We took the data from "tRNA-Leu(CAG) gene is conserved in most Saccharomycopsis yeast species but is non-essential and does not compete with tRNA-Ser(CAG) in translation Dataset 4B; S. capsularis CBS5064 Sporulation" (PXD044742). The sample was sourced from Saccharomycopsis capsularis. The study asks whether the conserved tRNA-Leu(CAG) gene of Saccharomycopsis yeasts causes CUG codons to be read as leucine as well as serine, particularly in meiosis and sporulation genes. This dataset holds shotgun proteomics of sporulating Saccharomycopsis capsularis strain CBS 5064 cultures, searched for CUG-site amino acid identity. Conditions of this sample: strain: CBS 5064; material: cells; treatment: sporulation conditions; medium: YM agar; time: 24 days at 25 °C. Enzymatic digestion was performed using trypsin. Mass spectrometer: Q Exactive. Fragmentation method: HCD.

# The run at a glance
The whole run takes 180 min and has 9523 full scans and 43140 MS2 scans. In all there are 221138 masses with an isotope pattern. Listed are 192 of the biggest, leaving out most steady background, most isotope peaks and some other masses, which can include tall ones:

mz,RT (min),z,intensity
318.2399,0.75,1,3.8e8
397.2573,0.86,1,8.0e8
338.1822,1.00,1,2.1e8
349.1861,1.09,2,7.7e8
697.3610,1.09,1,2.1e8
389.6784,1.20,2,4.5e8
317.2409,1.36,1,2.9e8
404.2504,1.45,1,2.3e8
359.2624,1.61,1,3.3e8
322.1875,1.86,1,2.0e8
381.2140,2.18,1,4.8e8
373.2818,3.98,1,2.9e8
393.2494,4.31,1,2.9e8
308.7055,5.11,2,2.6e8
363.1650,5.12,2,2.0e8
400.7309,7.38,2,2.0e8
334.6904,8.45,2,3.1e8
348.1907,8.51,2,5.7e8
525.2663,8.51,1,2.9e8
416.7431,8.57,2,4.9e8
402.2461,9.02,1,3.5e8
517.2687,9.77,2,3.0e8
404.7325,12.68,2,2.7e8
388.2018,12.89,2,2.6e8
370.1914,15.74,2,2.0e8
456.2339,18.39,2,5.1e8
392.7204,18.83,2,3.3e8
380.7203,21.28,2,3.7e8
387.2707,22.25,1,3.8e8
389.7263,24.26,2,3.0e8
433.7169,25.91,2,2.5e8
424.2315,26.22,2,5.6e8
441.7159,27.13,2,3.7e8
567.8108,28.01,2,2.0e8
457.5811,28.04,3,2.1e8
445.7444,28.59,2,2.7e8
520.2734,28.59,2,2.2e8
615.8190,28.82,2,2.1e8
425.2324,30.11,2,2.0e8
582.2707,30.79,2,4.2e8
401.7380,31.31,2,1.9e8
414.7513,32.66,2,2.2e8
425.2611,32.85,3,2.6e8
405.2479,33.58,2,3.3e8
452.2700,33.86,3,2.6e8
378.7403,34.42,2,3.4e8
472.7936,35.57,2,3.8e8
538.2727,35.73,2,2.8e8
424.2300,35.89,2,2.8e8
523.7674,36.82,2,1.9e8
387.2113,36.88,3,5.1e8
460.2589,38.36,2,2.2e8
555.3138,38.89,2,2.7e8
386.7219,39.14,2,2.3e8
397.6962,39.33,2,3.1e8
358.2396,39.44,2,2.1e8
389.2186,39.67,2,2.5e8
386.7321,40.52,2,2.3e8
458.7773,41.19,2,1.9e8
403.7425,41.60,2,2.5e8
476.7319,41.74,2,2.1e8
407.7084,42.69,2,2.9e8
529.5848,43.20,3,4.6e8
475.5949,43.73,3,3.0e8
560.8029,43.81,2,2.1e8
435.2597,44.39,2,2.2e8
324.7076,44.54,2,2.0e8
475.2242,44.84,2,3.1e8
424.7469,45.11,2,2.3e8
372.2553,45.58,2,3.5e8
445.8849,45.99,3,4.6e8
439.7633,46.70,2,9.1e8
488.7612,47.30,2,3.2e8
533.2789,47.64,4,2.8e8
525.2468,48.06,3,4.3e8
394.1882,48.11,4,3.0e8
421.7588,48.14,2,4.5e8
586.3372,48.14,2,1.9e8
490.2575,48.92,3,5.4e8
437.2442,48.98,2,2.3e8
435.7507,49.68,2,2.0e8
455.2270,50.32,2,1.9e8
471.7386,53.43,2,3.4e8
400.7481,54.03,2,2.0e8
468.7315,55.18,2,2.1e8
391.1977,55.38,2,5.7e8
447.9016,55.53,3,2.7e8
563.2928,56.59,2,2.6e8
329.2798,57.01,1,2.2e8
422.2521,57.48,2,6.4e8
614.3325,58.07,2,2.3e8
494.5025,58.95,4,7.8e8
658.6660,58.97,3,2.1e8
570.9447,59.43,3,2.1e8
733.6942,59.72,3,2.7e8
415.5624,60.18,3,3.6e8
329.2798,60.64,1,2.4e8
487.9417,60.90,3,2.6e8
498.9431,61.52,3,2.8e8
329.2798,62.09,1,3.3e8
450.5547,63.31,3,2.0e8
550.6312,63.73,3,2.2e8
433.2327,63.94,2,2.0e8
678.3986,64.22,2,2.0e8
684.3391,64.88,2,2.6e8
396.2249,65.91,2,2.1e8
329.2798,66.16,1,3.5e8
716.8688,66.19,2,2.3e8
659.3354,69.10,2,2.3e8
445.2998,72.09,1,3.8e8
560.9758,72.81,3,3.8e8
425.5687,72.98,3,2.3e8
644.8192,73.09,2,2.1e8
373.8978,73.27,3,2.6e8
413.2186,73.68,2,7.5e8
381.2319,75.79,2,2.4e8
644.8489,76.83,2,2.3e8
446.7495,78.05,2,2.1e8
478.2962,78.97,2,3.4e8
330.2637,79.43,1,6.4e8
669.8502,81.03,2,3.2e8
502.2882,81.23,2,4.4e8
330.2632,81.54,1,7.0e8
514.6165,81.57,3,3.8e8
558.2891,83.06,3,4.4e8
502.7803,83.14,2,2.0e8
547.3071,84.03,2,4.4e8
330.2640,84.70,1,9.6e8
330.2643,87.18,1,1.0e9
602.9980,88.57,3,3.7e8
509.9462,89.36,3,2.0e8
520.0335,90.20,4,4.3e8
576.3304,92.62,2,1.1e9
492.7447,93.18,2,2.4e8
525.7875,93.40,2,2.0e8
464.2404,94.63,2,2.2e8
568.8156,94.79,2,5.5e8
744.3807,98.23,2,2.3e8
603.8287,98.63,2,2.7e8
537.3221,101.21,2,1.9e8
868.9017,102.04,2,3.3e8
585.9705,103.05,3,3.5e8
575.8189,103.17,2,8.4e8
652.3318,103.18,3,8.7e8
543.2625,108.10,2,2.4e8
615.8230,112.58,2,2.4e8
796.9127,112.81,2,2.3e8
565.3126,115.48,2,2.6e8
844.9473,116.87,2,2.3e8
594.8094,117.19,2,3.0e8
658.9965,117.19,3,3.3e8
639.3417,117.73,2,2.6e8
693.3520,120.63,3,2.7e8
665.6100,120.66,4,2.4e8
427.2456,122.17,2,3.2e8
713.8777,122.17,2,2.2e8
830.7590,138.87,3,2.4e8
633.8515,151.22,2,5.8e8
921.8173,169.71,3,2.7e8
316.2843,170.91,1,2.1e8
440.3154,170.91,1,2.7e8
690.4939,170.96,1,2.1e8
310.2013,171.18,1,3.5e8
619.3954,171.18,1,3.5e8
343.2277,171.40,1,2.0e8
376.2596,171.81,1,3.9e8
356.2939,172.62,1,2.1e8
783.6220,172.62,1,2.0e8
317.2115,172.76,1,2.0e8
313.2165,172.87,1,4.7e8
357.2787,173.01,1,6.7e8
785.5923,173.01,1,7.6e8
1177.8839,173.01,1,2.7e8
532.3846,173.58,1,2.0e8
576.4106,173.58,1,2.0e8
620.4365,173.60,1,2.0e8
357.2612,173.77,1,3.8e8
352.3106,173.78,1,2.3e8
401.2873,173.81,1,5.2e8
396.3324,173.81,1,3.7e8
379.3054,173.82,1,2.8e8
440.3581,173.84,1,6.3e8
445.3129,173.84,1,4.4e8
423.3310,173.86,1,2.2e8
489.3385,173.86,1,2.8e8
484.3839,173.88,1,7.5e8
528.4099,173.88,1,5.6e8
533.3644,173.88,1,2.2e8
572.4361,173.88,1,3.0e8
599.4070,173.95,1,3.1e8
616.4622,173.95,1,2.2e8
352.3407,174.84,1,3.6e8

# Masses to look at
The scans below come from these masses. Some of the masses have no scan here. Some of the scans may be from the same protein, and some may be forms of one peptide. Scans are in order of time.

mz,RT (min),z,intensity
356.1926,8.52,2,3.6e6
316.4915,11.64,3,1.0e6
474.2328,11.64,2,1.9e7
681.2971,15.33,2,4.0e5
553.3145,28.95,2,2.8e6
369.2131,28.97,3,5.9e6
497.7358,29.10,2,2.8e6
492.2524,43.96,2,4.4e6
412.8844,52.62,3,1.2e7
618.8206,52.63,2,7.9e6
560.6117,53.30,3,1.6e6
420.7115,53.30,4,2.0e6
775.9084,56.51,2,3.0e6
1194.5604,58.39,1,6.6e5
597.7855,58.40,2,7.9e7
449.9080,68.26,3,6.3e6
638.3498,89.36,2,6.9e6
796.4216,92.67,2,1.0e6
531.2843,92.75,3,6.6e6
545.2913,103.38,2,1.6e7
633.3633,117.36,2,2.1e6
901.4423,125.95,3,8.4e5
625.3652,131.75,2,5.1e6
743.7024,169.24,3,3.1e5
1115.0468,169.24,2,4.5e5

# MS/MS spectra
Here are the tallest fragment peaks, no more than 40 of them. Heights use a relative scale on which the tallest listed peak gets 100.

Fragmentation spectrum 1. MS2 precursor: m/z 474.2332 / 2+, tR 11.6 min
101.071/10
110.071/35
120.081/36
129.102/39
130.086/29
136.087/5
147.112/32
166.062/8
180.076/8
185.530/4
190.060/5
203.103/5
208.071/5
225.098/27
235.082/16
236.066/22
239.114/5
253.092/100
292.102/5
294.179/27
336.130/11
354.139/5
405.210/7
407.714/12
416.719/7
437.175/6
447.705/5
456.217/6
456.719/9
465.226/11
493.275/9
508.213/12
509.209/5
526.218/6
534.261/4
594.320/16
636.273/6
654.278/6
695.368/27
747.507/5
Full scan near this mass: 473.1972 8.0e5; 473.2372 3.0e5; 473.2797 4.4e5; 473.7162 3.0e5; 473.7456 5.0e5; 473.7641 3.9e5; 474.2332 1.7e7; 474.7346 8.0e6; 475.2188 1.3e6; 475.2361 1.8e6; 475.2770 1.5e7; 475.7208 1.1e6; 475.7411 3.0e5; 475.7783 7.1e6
Suggested sequence: DHTTAQFK
Est. probability: 99%
From: NADH:ubiquinone oxidoreductase 30kDa subunit domain-containing protein (DASC09_026890, A0AAV5QKX6, Saccharomycopsis crataegensis)
Annotated peaks: 147.112 = y1; 294.179 = y2; 493.275 = y4; 594.320 = y5; 695.368 = y6; 416.719 = y7++; 253.092 = b2; 354.139 = b3; 526.218 = b5; 654.278 = b6; 129.102 = y1-H2O; 130.086 = y1-NH3; 405.210 = y3-NH3; 407.714 = y7-H2O++; 235.082 = b2-H2O; 336.130 = b3-H2O; 437.175 = b4-H2O; 508.213 = b5-H2O; 636.273 = b6-H2O; 225.098 = a2; 465.226 = precursor-H2O++; 203.103 = int TT; 239.114 = int HT; 101.071 = imm. Q; 110.071 = imm. H; 120.081 = imm. F

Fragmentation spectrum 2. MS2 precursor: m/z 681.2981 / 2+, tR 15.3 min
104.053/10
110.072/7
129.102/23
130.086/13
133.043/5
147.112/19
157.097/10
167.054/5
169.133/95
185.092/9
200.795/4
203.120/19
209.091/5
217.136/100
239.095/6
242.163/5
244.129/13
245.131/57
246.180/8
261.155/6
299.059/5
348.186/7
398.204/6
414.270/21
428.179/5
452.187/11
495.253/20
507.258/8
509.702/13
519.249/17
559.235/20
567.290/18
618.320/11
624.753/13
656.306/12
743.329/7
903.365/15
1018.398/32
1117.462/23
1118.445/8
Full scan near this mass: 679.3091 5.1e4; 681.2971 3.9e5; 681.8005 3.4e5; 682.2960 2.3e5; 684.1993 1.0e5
Suggested sequence: LMVDC[+57.0215]SHGNSNK
Est. probability: 99%
From: Phospho-2-dehydro-3-deoxyheptonate aldolase (DASC09_006180, A0AAV5QEW4, Saccharomycopsis crataegensis)
Annotated peaks: 147.112 = y1; 261.155 = y2; 348.186 = y3; 519.249 = y5; 656.306 = y6; 903.365 = y8; 452.187 = y8++; 1018.398 = y9; 509.702 = y9++; 1117.462 = y10; 559.235 = y10++; 624.753 = y11++; 245.131 = b2; 129.102 = y1-H2O; 130.086 = y1-NH3; 244.129 = y2-NH3; 217.136 = a2; 104.053 = imm. M; 110.072 = imm. H; 133.043 = imm. C(cam)

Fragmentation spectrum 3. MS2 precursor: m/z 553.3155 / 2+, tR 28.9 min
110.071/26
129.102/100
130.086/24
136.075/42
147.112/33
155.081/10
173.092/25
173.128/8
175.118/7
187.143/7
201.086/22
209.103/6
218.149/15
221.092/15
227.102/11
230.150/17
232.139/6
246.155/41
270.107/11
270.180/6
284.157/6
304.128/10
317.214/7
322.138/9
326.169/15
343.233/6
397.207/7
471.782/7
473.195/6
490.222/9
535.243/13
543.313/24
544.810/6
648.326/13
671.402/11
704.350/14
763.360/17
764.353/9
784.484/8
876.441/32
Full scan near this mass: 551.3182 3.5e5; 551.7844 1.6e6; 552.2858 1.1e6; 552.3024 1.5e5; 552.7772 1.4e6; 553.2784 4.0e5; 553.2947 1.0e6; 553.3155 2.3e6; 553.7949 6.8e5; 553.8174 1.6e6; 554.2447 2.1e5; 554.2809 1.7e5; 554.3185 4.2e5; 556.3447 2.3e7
Suggested sequence: YGTLKPEVAK
Est. probability: 99%
From: fumarate hydratase (DASC09_044990, A0AAV5QR16, Saccharomycopsis crataegensis)
Annotated peaks: 147.112 = y1; 218.149 = y2; 317.214 = y3; 543.313 = y5; 671.402 = y6; 784.484 = y7; 471.782 = y9++; 221.092 = b2; 322.138 = b3; 129.102 = y1-H2O; 130.086 = y1-NH3; 304.128 = b3-H2O; 544.810 = precursor-NH3++; 326.169 = int PEV; 343.233 = int TLK; 397.207 = int PEVA; 136.075 = imm. Y

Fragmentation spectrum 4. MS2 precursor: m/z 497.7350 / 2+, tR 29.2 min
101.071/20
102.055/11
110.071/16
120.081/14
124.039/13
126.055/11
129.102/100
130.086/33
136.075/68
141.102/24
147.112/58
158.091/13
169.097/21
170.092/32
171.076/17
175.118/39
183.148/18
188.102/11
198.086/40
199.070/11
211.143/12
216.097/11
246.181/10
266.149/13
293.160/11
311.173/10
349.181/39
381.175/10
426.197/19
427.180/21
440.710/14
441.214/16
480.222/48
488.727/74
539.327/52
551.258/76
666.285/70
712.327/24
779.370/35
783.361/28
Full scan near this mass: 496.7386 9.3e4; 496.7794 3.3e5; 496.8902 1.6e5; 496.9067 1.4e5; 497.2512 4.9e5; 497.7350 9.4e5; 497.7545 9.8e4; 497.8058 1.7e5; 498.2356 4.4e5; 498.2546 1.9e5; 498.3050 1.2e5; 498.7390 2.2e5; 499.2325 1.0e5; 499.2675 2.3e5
Suggested sequence: QSLDAMSSR
Est. probability: 99%
From: Glycogen [starch] synthase (DASC09_047170, A0AAV5QR77, Saccharomycopsis crataegensis)
Annotated peaks: 175.118 = y1; 349.181 = y3; 480.222 = y4; 551.258 = y5; 666.285 = y6; 779.370 = y7; 216.097 = b2; 158.091 = y1-NH3; 198.086 = b2-H2O; 199.070 = b2-NH3; 311.173 = b3-H2O; 426.197 = b4-H2O; 427.180 = b4-NH3; 101.071 = a1; 188.102 = a2; 488.727 = precursor-H2O++

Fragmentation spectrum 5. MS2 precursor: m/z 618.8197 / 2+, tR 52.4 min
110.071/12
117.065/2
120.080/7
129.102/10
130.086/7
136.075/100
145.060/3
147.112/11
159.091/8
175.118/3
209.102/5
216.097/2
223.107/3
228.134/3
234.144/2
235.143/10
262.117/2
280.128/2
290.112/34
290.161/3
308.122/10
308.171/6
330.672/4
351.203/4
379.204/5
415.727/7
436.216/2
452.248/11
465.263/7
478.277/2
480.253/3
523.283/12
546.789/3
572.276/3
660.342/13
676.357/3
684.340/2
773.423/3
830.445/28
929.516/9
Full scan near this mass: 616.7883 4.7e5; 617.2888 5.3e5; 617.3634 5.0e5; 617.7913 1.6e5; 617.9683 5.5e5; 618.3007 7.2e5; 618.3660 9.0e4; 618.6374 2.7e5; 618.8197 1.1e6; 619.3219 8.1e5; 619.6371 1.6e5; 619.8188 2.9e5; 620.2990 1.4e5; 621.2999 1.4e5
Suggested sequence: GSYVGIHATGFK
Est. probability: 99%
From: RNA helicase (DASC09_051040, A0AAV5QSS6, Saccharomycopsis crataegensis)
Annotated peaks: 147.112 = y1; 351.203 = y3; 452.248 = y4; 523.283 = y5; 660.342 = y6; 330.672 = y6++; 773.423 = y7; 830.445 = y8; 415.727 = y8++; 929.516 = y9; 465.263 = y9++; 546.789 = y10++; 145.060 = b2; 308.122 = b3; 129.102 = y1-H2O; 130.086 = y1-NH3; 290.112 = b3-H2O; 117.065 = a2; 280.128 = a3; 209.102 = int HA; 308.171 = int GIH; 379.204 = int GIHA; 110.071 = imm. H; 120.080 = imm. F; 136.075 = imm. Y

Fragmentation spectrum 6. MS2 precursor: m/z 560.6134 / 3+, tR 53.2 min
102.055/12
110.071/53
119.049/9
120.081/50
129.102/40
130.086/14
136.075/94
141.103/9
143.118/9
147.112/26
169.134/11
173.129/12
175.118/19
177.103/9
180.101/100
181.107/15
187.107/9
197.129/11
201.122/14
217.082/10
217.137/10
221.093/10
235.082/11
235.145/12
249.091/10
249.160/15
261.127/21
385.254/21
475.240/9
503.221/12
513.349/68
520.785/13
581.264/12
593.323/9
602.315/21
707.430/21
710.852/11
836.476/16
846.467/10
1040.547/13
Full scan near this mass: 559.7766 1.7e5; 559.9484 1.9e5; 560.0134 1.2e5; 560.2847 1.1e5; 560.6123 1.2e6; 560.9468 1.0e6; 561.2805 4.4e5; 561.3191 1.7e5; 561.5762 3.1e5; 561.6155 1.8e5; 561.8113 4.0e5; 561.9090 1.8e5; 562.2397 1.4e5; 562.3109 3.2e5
Suggested sequence: IM[+15.9949]TDYGFEGHPLRK
Est. probability: 99%
From: NADH:ubiquinone oxidoreductase 30kDa subunit domain-containing protein (DASC09_026890, A0AAV5QKX6, Saccharomycopsis crataegensis)
Annotated peaks: 147.112 = y1; 513.349 = y4; 707.430 = y6; 836.476 = y7; 520.785 = y9++; 602.315 = y10++; 261.127 = b2; 129.102 = y1-H2O; 130.086 = y1-NH3; 197.129 = b2-CH4SO; 217.082 = int TD; 221.093 = int YG; 249.091 = int M[+15.9949]T; 102.055 = imm. E; 110.071 = imm. H; 120.081 = imm. F; 136.075 = imm. Y

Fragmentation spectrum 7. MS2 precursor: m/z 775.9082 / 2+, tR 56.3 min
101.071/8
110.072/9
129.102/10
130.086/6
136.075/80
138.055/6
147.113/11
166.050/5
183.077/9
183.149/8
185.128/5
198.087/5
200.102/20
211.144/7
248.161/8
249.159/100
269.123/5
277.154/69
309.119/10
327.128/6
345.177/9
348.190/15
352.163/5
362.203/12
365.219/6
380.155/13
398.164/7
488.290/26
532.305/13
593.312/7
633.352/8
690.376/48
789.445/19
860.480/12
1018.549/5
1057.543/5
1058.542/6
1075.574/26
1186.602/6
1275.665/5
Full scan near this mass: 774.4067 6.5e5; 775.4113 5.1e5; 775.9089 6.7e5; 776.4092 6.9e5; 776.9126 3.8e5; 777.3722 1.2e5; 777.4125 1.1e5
Suggested sequence: C[+57.0215]LAQGGTAVGTGLNTK as its M+3 isotope
Est. probability: 65%
Other candidates: C[+57.0215]LAQ[+0.9840]GGTAVGTGLNTK as its M+2 isotope (25%)
Either deamidation, or the instrument picked a heavier isotope.
From: fumarate hydratase (DASC09_044990, A0AAV5QR16, Saccharomycopsis crataegensis)
Annotated peaks for the first candidate: 147.113 = y1; 248.161 = y2; 362.203 = y3; 532.305 = y5; 633.352 = y6; 690.376 = y7; 789.445 = y8; 860.480 = y9; 1018.549 = y11; 1075.574 = y12; 129.102 = y1-H2O; 130.086 = y1-NH3; 345.177 = y3-NH3; 1058.542 = y12-NH3; 593.312 = y13-H2O++; 101.071 = imm. Q

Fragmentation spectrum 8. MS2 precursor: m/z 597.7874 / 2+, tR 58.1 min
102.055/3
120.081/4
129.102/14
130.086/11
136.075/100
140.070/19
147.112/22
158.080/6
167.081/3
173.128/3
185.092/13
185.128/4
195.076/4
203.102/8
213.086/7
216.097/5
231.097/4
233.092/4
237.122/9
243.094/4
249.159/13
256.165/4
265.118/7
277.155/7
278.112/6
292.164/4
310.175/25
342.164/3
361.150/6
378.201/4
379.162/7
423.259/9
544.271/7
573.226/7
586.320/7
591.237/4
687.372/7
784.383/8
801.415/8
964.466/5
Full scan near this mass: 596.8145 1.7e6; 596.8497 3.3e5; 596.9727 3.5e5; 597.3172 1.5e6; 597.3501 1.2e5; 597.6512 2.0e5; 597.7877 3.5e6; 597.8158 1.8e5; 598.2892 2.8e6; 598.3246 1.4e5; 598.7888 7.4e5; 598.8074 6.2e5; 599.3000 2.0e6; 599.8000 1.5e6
Suggested sequence: ETYNTYIYK
Est. probability: 99%
From: Histone H2B (DASC09_058670, A0AAV5QUR4, Saccharomycopsis crataegensis)
Annotated peaks: 147.112 = y1; 310.175 = y2; 423.259 = y3; 586.320 = y4; 687.372 = y5; 801.415 = y6; 964.466 = y7; 231.097 = b2; 129.102 = y1-H2O; 130.086 = y1-NH3; 292.164 = y2-H2O; 784.383 = y6-NH3; 213.086 = b2-H2O; 591.237 = b5-H2O; 102.055 = a1; 203.102 = a2; 216.097 = int NT; 237.122 = int TY-CO; 249.159 = int YI-CO; 265.118 = int TY; 277.155 = int YI; 278.112 = int YN; 361.150 = int TYN-H2O; 378.201 = int TYI; 379.162 = int TYN; 136.075 = imm. Y

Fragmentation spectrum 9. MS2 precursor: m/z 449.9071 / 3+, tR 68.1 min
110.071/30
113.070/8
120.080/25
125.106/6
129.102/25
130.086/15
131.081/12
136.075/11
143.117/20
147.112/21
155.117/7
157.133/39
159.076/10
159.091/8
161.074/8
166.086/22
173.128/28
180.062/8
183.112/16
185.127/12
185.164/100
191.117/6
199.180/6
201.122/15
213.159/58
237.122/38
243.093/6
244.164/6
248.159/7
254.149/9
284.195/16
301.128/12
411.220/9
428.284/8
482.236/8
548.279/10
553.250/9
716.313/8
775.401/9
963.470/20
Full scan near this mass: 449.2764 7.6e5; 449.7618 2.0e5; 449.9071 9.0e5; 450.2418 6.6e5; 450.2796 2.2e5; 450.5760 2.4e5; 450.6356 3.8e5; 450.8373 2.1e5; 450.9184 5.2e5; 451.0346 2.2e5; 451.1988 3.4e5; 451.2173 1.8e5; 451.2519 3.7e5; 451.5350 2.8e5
Suggested sequence: LSAIGMNIHYTK
Est. probability: 99%
From: Hydroxyacid dehydrogenase (DASC09_053710, A0AAV5QU55, Saccharomycopsis crataegensis)
Annotated peaks: 147.112 = y1; 248.159 = y2; 411.220 = y3; 548.279 = y4; 775.401 = y6; 963.470 = y8; 482.236 = y8++; 201.122 = b2; 129.102 = y1-H2O; 130.086 = y1-NH3; 183.112 = b2-H2O; 254.149 = b3-H2O; 173.128 = a2; 244.164 = a3; 110.071 = imm. H; 136.075 = imm. Y

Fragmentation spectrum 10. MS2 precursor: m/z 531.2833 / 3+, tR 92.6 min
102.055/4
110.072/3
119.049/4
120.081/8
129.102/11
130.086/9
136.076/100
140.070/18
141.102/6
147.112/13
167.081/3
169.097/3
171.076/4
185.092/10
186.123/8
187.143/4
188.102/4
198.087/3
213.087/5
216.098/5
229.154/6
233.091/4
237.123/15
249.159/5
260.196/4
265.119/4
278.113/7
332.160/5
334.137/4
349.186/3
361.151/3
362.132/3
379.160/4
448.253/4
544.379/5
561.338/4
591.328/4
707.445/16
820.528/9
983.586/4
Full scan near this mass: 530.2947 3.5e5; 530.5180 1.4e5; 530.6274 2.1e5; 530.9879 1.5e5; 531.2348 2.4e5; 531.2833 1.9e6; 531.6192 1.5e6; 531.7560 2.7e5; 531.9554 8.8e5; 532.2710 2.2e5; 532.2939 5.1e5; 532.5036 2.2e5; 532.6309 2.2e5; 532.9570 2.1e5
Against scan 8, this peptide measures about 397.27 Da heavier. Shared peaks include that scan's y1. Moved by the same mass: scan 8's y2 to 707.445 (y5 here), y3 to 820.528 (y6 here), y4 to 983.586 (y7 here).
Suggested sequence: ETYNTYIYK[+57.0215]VLK
Est. probability: 75%
Other candidates: none of these (25%)
From: Histone H2B (DASC09_058670, A0AAV5QUR4, Saccharomycopsis crataegensis), if the peptide is right
Annotated peaks: 147.112 = y1; 260.196 = y2; 544.379 = y4; 707.445 = y5; 820.528 = y6; 983.586 = y7; 129.102 = y1-H2O; 130.086 = y1-NH3; 591.328 = y9-NH3++; 213.087 = b2-H2O; 102.055 = a1; 188.102 = int NT-CO; 198.087 = int NT-H2O; 216.098 = int NT; 237.123 = int TY-CO; 265.119 = int TY; 278.113 = int YN; 349.186 = int YK[+57.0215]; 361.151 = int TYN-H2O; 379.160 = int TYN; 448.253 = int YK[+57.0215]V; 561.338 = int IYK[+57.0215]V; 136.076 = imm. Y

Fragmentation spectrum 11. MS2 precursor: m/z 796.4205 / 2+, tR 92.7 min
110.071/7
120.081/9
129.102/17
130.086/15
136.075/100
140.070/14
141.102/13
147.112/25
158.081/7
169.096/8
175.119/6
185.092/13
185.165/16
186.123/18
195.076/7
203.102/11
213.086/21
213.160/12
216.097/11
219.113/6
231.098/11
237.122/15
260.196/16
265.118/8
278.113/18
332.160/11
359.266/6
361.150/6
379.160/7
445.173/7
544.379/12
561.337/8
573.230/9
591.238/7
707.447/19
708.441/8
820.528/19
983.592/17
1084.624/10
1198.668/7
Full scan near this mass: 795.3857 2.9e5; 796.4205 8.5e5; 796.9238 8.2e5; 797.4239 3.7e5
Relative to scan 8, the neutral mass is about 397.27 Da heavier. Shared peaks include that scan's b2 and y1. Moved by the same mass: scan 8's y2 to 707.447 (y5 here), y3 to 820.528 (y6 here), y4 to 983.592 (y7 here), y5 to 1084.624 (y8 here), y6 to 1198.668 (y9 here).
Suggested sequence: ETYNTYIYK[+57.0215]VLK
Est. probability: 90%
From: Histone H2B (DASC09_058670, A0AAV5QUR4, Saccharomycopsis crataegensis)
Annotated peaks: 147.112 = y1; 260.196 = y2; 359.266 = y3; 544.379 = y4; 707.447 = y5; 820.528 = y6; 983.592 = y7; 1084.624 = y8; 1198.668 = y9; 231.098 = b2; 129.102 = y1-H2O; 130.086 = y1-NH3; 213.086 = b2-H2O; 591.238 = b5-H2O; 203.102 = a2; 185.165 = int VL-CO; 213.160 = int VL; 216.097 = int NT; 237.122 = int TY-CO; 265.118 = int TY; 278.113 = int YN; 361.150 = int TYN-H2O; 379.160 = int TYN; 561.337 = int IYK[+57.0215]V; 136.075 = imm. Y

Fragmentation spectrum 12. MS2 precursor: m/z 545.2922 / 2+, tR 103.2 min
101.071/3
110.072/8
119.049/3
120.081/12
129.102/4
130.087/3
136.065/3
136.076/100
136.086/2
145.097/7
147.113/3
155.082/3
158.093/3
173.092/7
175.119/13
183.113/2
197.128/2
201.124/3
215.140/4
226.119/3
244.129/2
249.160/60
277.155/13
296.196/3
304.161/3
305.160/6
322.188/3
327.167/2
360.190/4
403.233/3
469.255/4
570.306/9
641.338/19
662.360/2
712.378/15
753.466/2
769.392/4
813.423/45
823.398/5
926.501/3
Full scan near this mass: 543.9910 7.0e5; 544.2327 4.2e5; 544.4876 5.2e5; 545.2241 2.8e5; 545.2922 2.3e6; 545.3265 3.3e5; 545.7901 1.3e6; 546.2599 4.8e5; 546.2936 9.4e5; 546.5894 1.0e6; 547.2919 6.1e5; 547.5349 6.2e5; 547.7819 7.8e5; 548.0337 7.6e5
Suggested sequence: YLTAATFFR
Est. probability: 99%
From: Tubulin beta chain (Q9HGV8, Saccharomycopsis capsularis)
Annotated peaks: 175.119 = y1; 322.188 = y2; 469.255 = y3; 570.306 = y4; 641.338 = y5; 712.378 = y6; 813.423 = y7; 926.501 = y8; 277.155 = b2; 158.093 = y1-NH3; 305.160 = y2-NH3; 360.190 = b3-H2O; 249.160 = a2; 145.097 = int TA-CO; 155.082 = int TA-H2O; 173.092 = int TA; 197.128 = int LT-H2O; 215.140 = int LT; 226.119 = int TAA-H2O; 244.129 = int TAA; 120.081 = imm. F; 136.076 = imm. Y

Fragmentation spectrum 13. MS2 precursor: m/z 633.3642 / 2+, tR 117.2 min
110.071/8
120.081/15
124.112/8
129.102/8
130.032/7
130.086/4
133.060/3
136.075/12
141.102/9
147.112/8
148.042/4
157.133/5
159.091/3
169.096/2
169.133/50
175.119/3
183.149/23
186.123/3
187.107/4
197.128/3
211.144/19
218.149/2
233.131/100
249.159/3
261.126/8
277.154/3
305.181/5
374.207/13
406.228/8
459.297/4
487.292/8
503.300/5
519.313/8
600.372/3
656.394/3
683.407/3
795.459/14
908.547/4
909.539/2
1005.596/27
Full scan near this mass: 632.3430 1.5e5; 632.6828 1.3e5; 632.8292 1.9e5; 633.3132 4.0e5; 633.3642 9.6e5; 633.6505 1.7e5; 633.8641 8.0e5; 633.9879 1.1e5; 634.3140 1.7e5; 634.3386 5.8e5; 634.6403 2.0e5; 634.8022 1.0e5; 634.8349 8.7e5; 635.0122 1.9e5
Suggested sequence: M[+15.9949]LPLYLLTSAK
Est. probability: 99%
From: LSM complex subunit LSM4 (LSM4, A0AAV5QVK3, Saccharomycopsis crataegensis)
Annotated peaks: 147.112 = y1; 218.149 = y2; 305.181 = y3; 406.228 = y4; 519.313 = y5; 795.459 = y7; 908.547 = y8; 1005.596 = y9; 503.300 = y9++; 261.126 = b2; 129.102 = y1-H2O; 130.086 = y1-NH3; 197.128 = b2-CH4SO; 683.407 = b6-CH4SO; 233.131 = a2; 183.149 = int LP-CO; 211.144 = int LP; 249.159 = int LY-CO; 277.154 = int LY; 374.207 = int PLY; 487.292 = int LPLY; 600.372 = int PLYLL; 136.075 = imm. Y

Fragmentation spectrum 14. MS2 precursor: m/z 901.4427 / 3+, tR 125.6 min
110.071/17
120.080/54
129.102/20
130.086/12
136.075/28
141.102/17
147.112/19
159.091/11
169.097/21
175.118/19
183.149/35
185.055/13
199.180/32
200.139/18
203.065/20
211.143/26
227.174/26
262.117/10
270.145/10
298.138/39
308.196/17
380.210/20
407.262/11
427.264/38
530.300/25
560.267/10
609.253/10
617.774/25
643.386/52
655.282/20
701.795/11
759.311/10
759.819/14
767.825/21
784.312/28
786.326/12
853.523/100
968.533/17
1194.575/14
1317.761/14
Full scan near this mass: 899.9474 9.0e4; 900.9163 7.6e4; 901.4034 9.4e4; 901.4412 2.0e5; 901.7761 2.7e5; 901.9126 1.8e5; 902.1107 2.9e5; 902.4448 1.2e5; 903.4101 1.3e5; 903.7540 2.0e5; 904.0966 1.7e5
Suggested sequence: DSLPPIVTHNMNDDANDPILNQIR
Est. probability: 90%
From: Glycogen [starch] synthase (DASC09_047170, A0AAV5QR77, Saccharomycopsis crataegensis)
Annotated peaks: 175.118 = y1; 530.300 = y4; 643.386 = y5; 853.523 = y7; 427.264 = y7++; 203.065 = b2; 185.055 = b2-H2O; 298.138 = b3-H2O; 308.196 = int LPP; 407.262 = int PPIV; 110.071 = imm. H

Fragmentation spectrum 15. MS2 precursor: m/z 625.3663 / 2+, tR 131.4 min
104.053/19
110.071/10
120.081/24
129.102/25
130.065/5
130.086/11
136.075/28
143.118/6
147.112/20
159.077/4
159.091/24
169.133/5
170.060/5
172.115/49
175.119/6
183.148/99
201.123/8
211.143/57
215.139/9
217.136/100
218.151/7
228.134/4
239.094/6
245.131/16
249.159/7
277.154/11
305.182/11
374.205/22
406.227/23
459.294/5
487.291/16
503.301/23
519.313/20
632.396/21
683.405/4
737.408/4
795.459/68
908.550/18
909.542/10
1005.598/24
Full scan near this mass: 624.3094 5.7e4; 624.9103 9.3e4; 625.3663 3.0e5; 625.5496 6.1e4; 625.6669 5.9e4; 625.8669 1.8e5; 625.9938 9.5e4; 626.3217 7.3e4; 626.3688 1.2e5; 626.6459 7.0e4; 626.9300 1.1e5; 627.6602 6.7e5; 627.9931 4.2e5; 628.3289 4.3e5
Against scan 13, this peptide measures about 16.00 Da lighter. Shared peaks include scan 13's y2, y3, y4, y5, y7, y8, y9 and y9++. Moved by the same mass: that scan's b2 to 245.131.
Suggested sequence: MLPLYLLTSAK
Est. probability: 99%
From: LSM complex subunit LSM4 (LSM4, A0AAV5QVK3, Saccharomycopsis crataegensis)
Annotated peaks: 147.112 = y1; 218.151 = y2; 305.182 = y3; 406.227 = y4; 519.313 = y5; 632.396 = y6; 795.459 = y7; 908.550 = y8; 1005.598 = y9; 503.301 = y9++; 245.131 = b2; 129.102 = y1-H2O; 130.086 = y1-NH3; 201.123 = y2-NH3; 217.136 = a2; 159.077 = int SA; 183.148 = int LP-CO; 211.143 = int LP; 215.139 = int LT; 249.159 = int LY-CO; 277.154 = int LY; 374.205 = int PLY; 487.291 = int LPLY; 104.053 = imm. M; 136.075 = imm. Y

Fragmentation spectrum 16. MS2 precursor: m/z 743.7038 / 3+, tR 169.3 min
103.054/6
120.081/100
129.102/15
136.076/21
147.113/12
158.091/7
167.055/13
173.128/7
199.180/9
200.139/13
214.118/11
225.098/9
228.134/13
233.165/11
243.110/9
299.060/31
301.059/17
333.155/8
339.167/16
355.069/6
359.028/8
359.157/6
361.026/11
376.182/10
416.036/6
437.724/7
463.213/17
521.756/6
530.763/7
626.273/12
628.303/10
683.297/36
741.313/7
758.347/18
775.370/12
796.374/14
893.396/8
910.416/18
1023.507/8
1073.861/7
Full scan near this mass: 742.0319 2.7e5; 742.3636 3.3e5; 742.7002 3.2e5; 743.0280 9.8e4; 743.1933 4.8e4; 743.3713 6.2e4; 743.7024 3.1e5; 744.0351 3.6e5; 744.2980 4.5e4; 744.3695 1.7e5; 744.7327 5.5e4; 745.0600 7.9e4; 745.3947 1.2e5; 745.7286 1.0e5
Suggested sequence: QNLASNFVNAFINLGYSNDK
Est. probability: 99%
From: 26S proteasome regulatory subunit RPN1 (DASC09_015400, A0AAV5QI99, Saccharomycopsis crataegensis)
Annotated peaks: 147.113 = y1; 376.182 = y3; 463.213 = y4; 626.273 = y5; 683.297 = y6; 796.374 = y7; 910.416 = y8; 1023.507 = y9; 243.110 = b2; 628.303 = b6; 775.370 = b7; 129.102 = y1-H2O; 359.157 = y3-NH3; 893.396 = y8-NH3; 225.098 = b2-H2O; 339.167 = b3-NH3; 758.347 = b7-NH3; 200.139 = int NL-CO; 214.118 = int VN; 228.134 = int NL; 333.155 = int NAF; 120.081 = imm. F; 136.076 = imm. Y

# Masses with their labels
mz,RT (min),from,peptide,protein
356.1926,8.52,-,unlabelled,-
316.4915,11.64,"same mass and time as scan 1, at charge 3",DHTTAQFK,NADH:ubiquinone oxidoreductase 30kDa subunit domain-containing protein (A0AAV5QKX6)
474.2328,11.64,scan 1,DHTTAQFK,NADH:ubiquinone oxidoreductase 30kDa subunit domain-containing protein (A0AAV5QKX6)
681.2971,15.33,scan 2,LMVDC[+57.0215]SHGNSNK,Phospho-2-dehydro-3-deoxyheptonate aldolase (A0AAV5QEW4)
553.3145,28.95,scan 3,YGTLKPEVAK,fumarate hydratase (A0AAV5QR16)
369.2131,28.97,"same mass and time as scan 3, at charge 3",YGTLKPEVAK,fumarate hydratase (A0AAV5QR16)
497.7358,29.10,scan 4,QSLDAMSSR,Glycogen [starch] synthase (A0AAV5QR77)
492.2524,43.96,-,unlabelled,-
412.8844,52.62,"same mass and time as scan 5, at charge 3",GSYVGIHATGFK,RNA helicase (A0AAV5QSS6)
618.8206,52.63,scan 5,GSYVGIHATGFK,RNA helicase (A0AAV5QSS6)
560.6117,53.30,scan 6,IM[+15.9949]TDYGFEGHPLRK,NADH:ubiquinone oxidoreductase 30kDa subunit domain-containing protein (A0AAV5QKX6)
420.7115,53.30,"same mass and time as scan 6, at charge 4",IM[+15.9949]TDYGFEGHPLRK,NADH:ubiquinone oxidoreductase 30kDa subunit domain-containing protein (A0AAV5QKX6)
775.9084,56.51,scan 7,C[+57.0215]LAQGGTAVGTGLNTK as its M+3 isotope (uncertain),fumarate hydratase (A0AAV5QR16)
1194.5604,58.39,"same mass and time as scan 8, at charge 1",ETYNTYIYK,Histone H2B (A0AAV5QUR4)
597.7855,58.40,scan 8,ETYNTYIYK,Histone H2B (A0AAV5QUR4)
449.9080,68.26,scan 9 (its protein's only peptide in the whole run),LSAIGMNIHYTK,Hydroxyacid dehydrogenase (A0AAV5QU55) (rests on one peptide)
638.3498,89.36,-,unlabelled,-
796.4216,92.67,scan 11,ETYNTYIYK[+57.0215]VLK,Histone H2B (A0AAV5QUR4)
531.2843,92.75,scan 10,ETYNTYIYK[+57.0215]VLK (uncertain),"Histone H2B (A0AAV5QUR4), if the peptide is right"
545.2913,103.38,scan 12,YLTAATFFR,Tubulin beta chain (Q9HGV8)
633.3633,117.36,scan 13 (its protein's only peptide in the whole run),M[+15.9949]LPLYLLTSAK,LSM4 (rests on one peptide)
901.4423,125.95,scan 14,DSLPPIVTHNMNDDANDPILNQIR,Glycogen [starch] synthase (A0AAV5QR77)
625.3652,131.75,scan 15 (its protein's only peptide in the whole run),MLPLYLLTSAK,LSM4 (rests on one peptide)
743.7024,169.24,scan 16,QNLASNFVNAFINLGYSNDK,26S proteasome regulatory subunit RPN1 (A0AAV5QI99)
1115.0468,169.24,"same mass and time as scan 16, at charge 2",QNLASNFVNAFINLGYSNDK,26S proteasome regulatory subunit RPN1 (A0AAV5QI99)

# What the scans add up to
- Scans 1 and 6: 2 peptides of NADH:ubiquinone oxidoreductase 30kDa subunit domain-containing protein (DASC09_026890, A0AAV5QKX6, Saccharomycopsis crataegensis). These scans cover residues 118-125 and 203-216 of its 288 residues.
- Scans 3 and 7: 2 peptides of fumarate hydratase (DASC09_044990, A0AAV5QR16, Saccharomycopsis crataegensis). These scans cover residues 90-99 and 252-267 of its 491 residues.
- Scans 4 and 14: 2 peptides of Glycogen [starch] synthase (DASC09_047170, A0AAV5QR77, Saccharomycopsis crataegensis). These scans cover residues 70-78 and 423-446 of its 690 residues.
- Scans 8 and 11: 2 peptides of Histone H2B (DASC09_058670, A0AAV5QUR4, Saccharomycopsis crataegensis). These scans cover residues 41-52 of its 130 residues. Scan 10 may belong here too.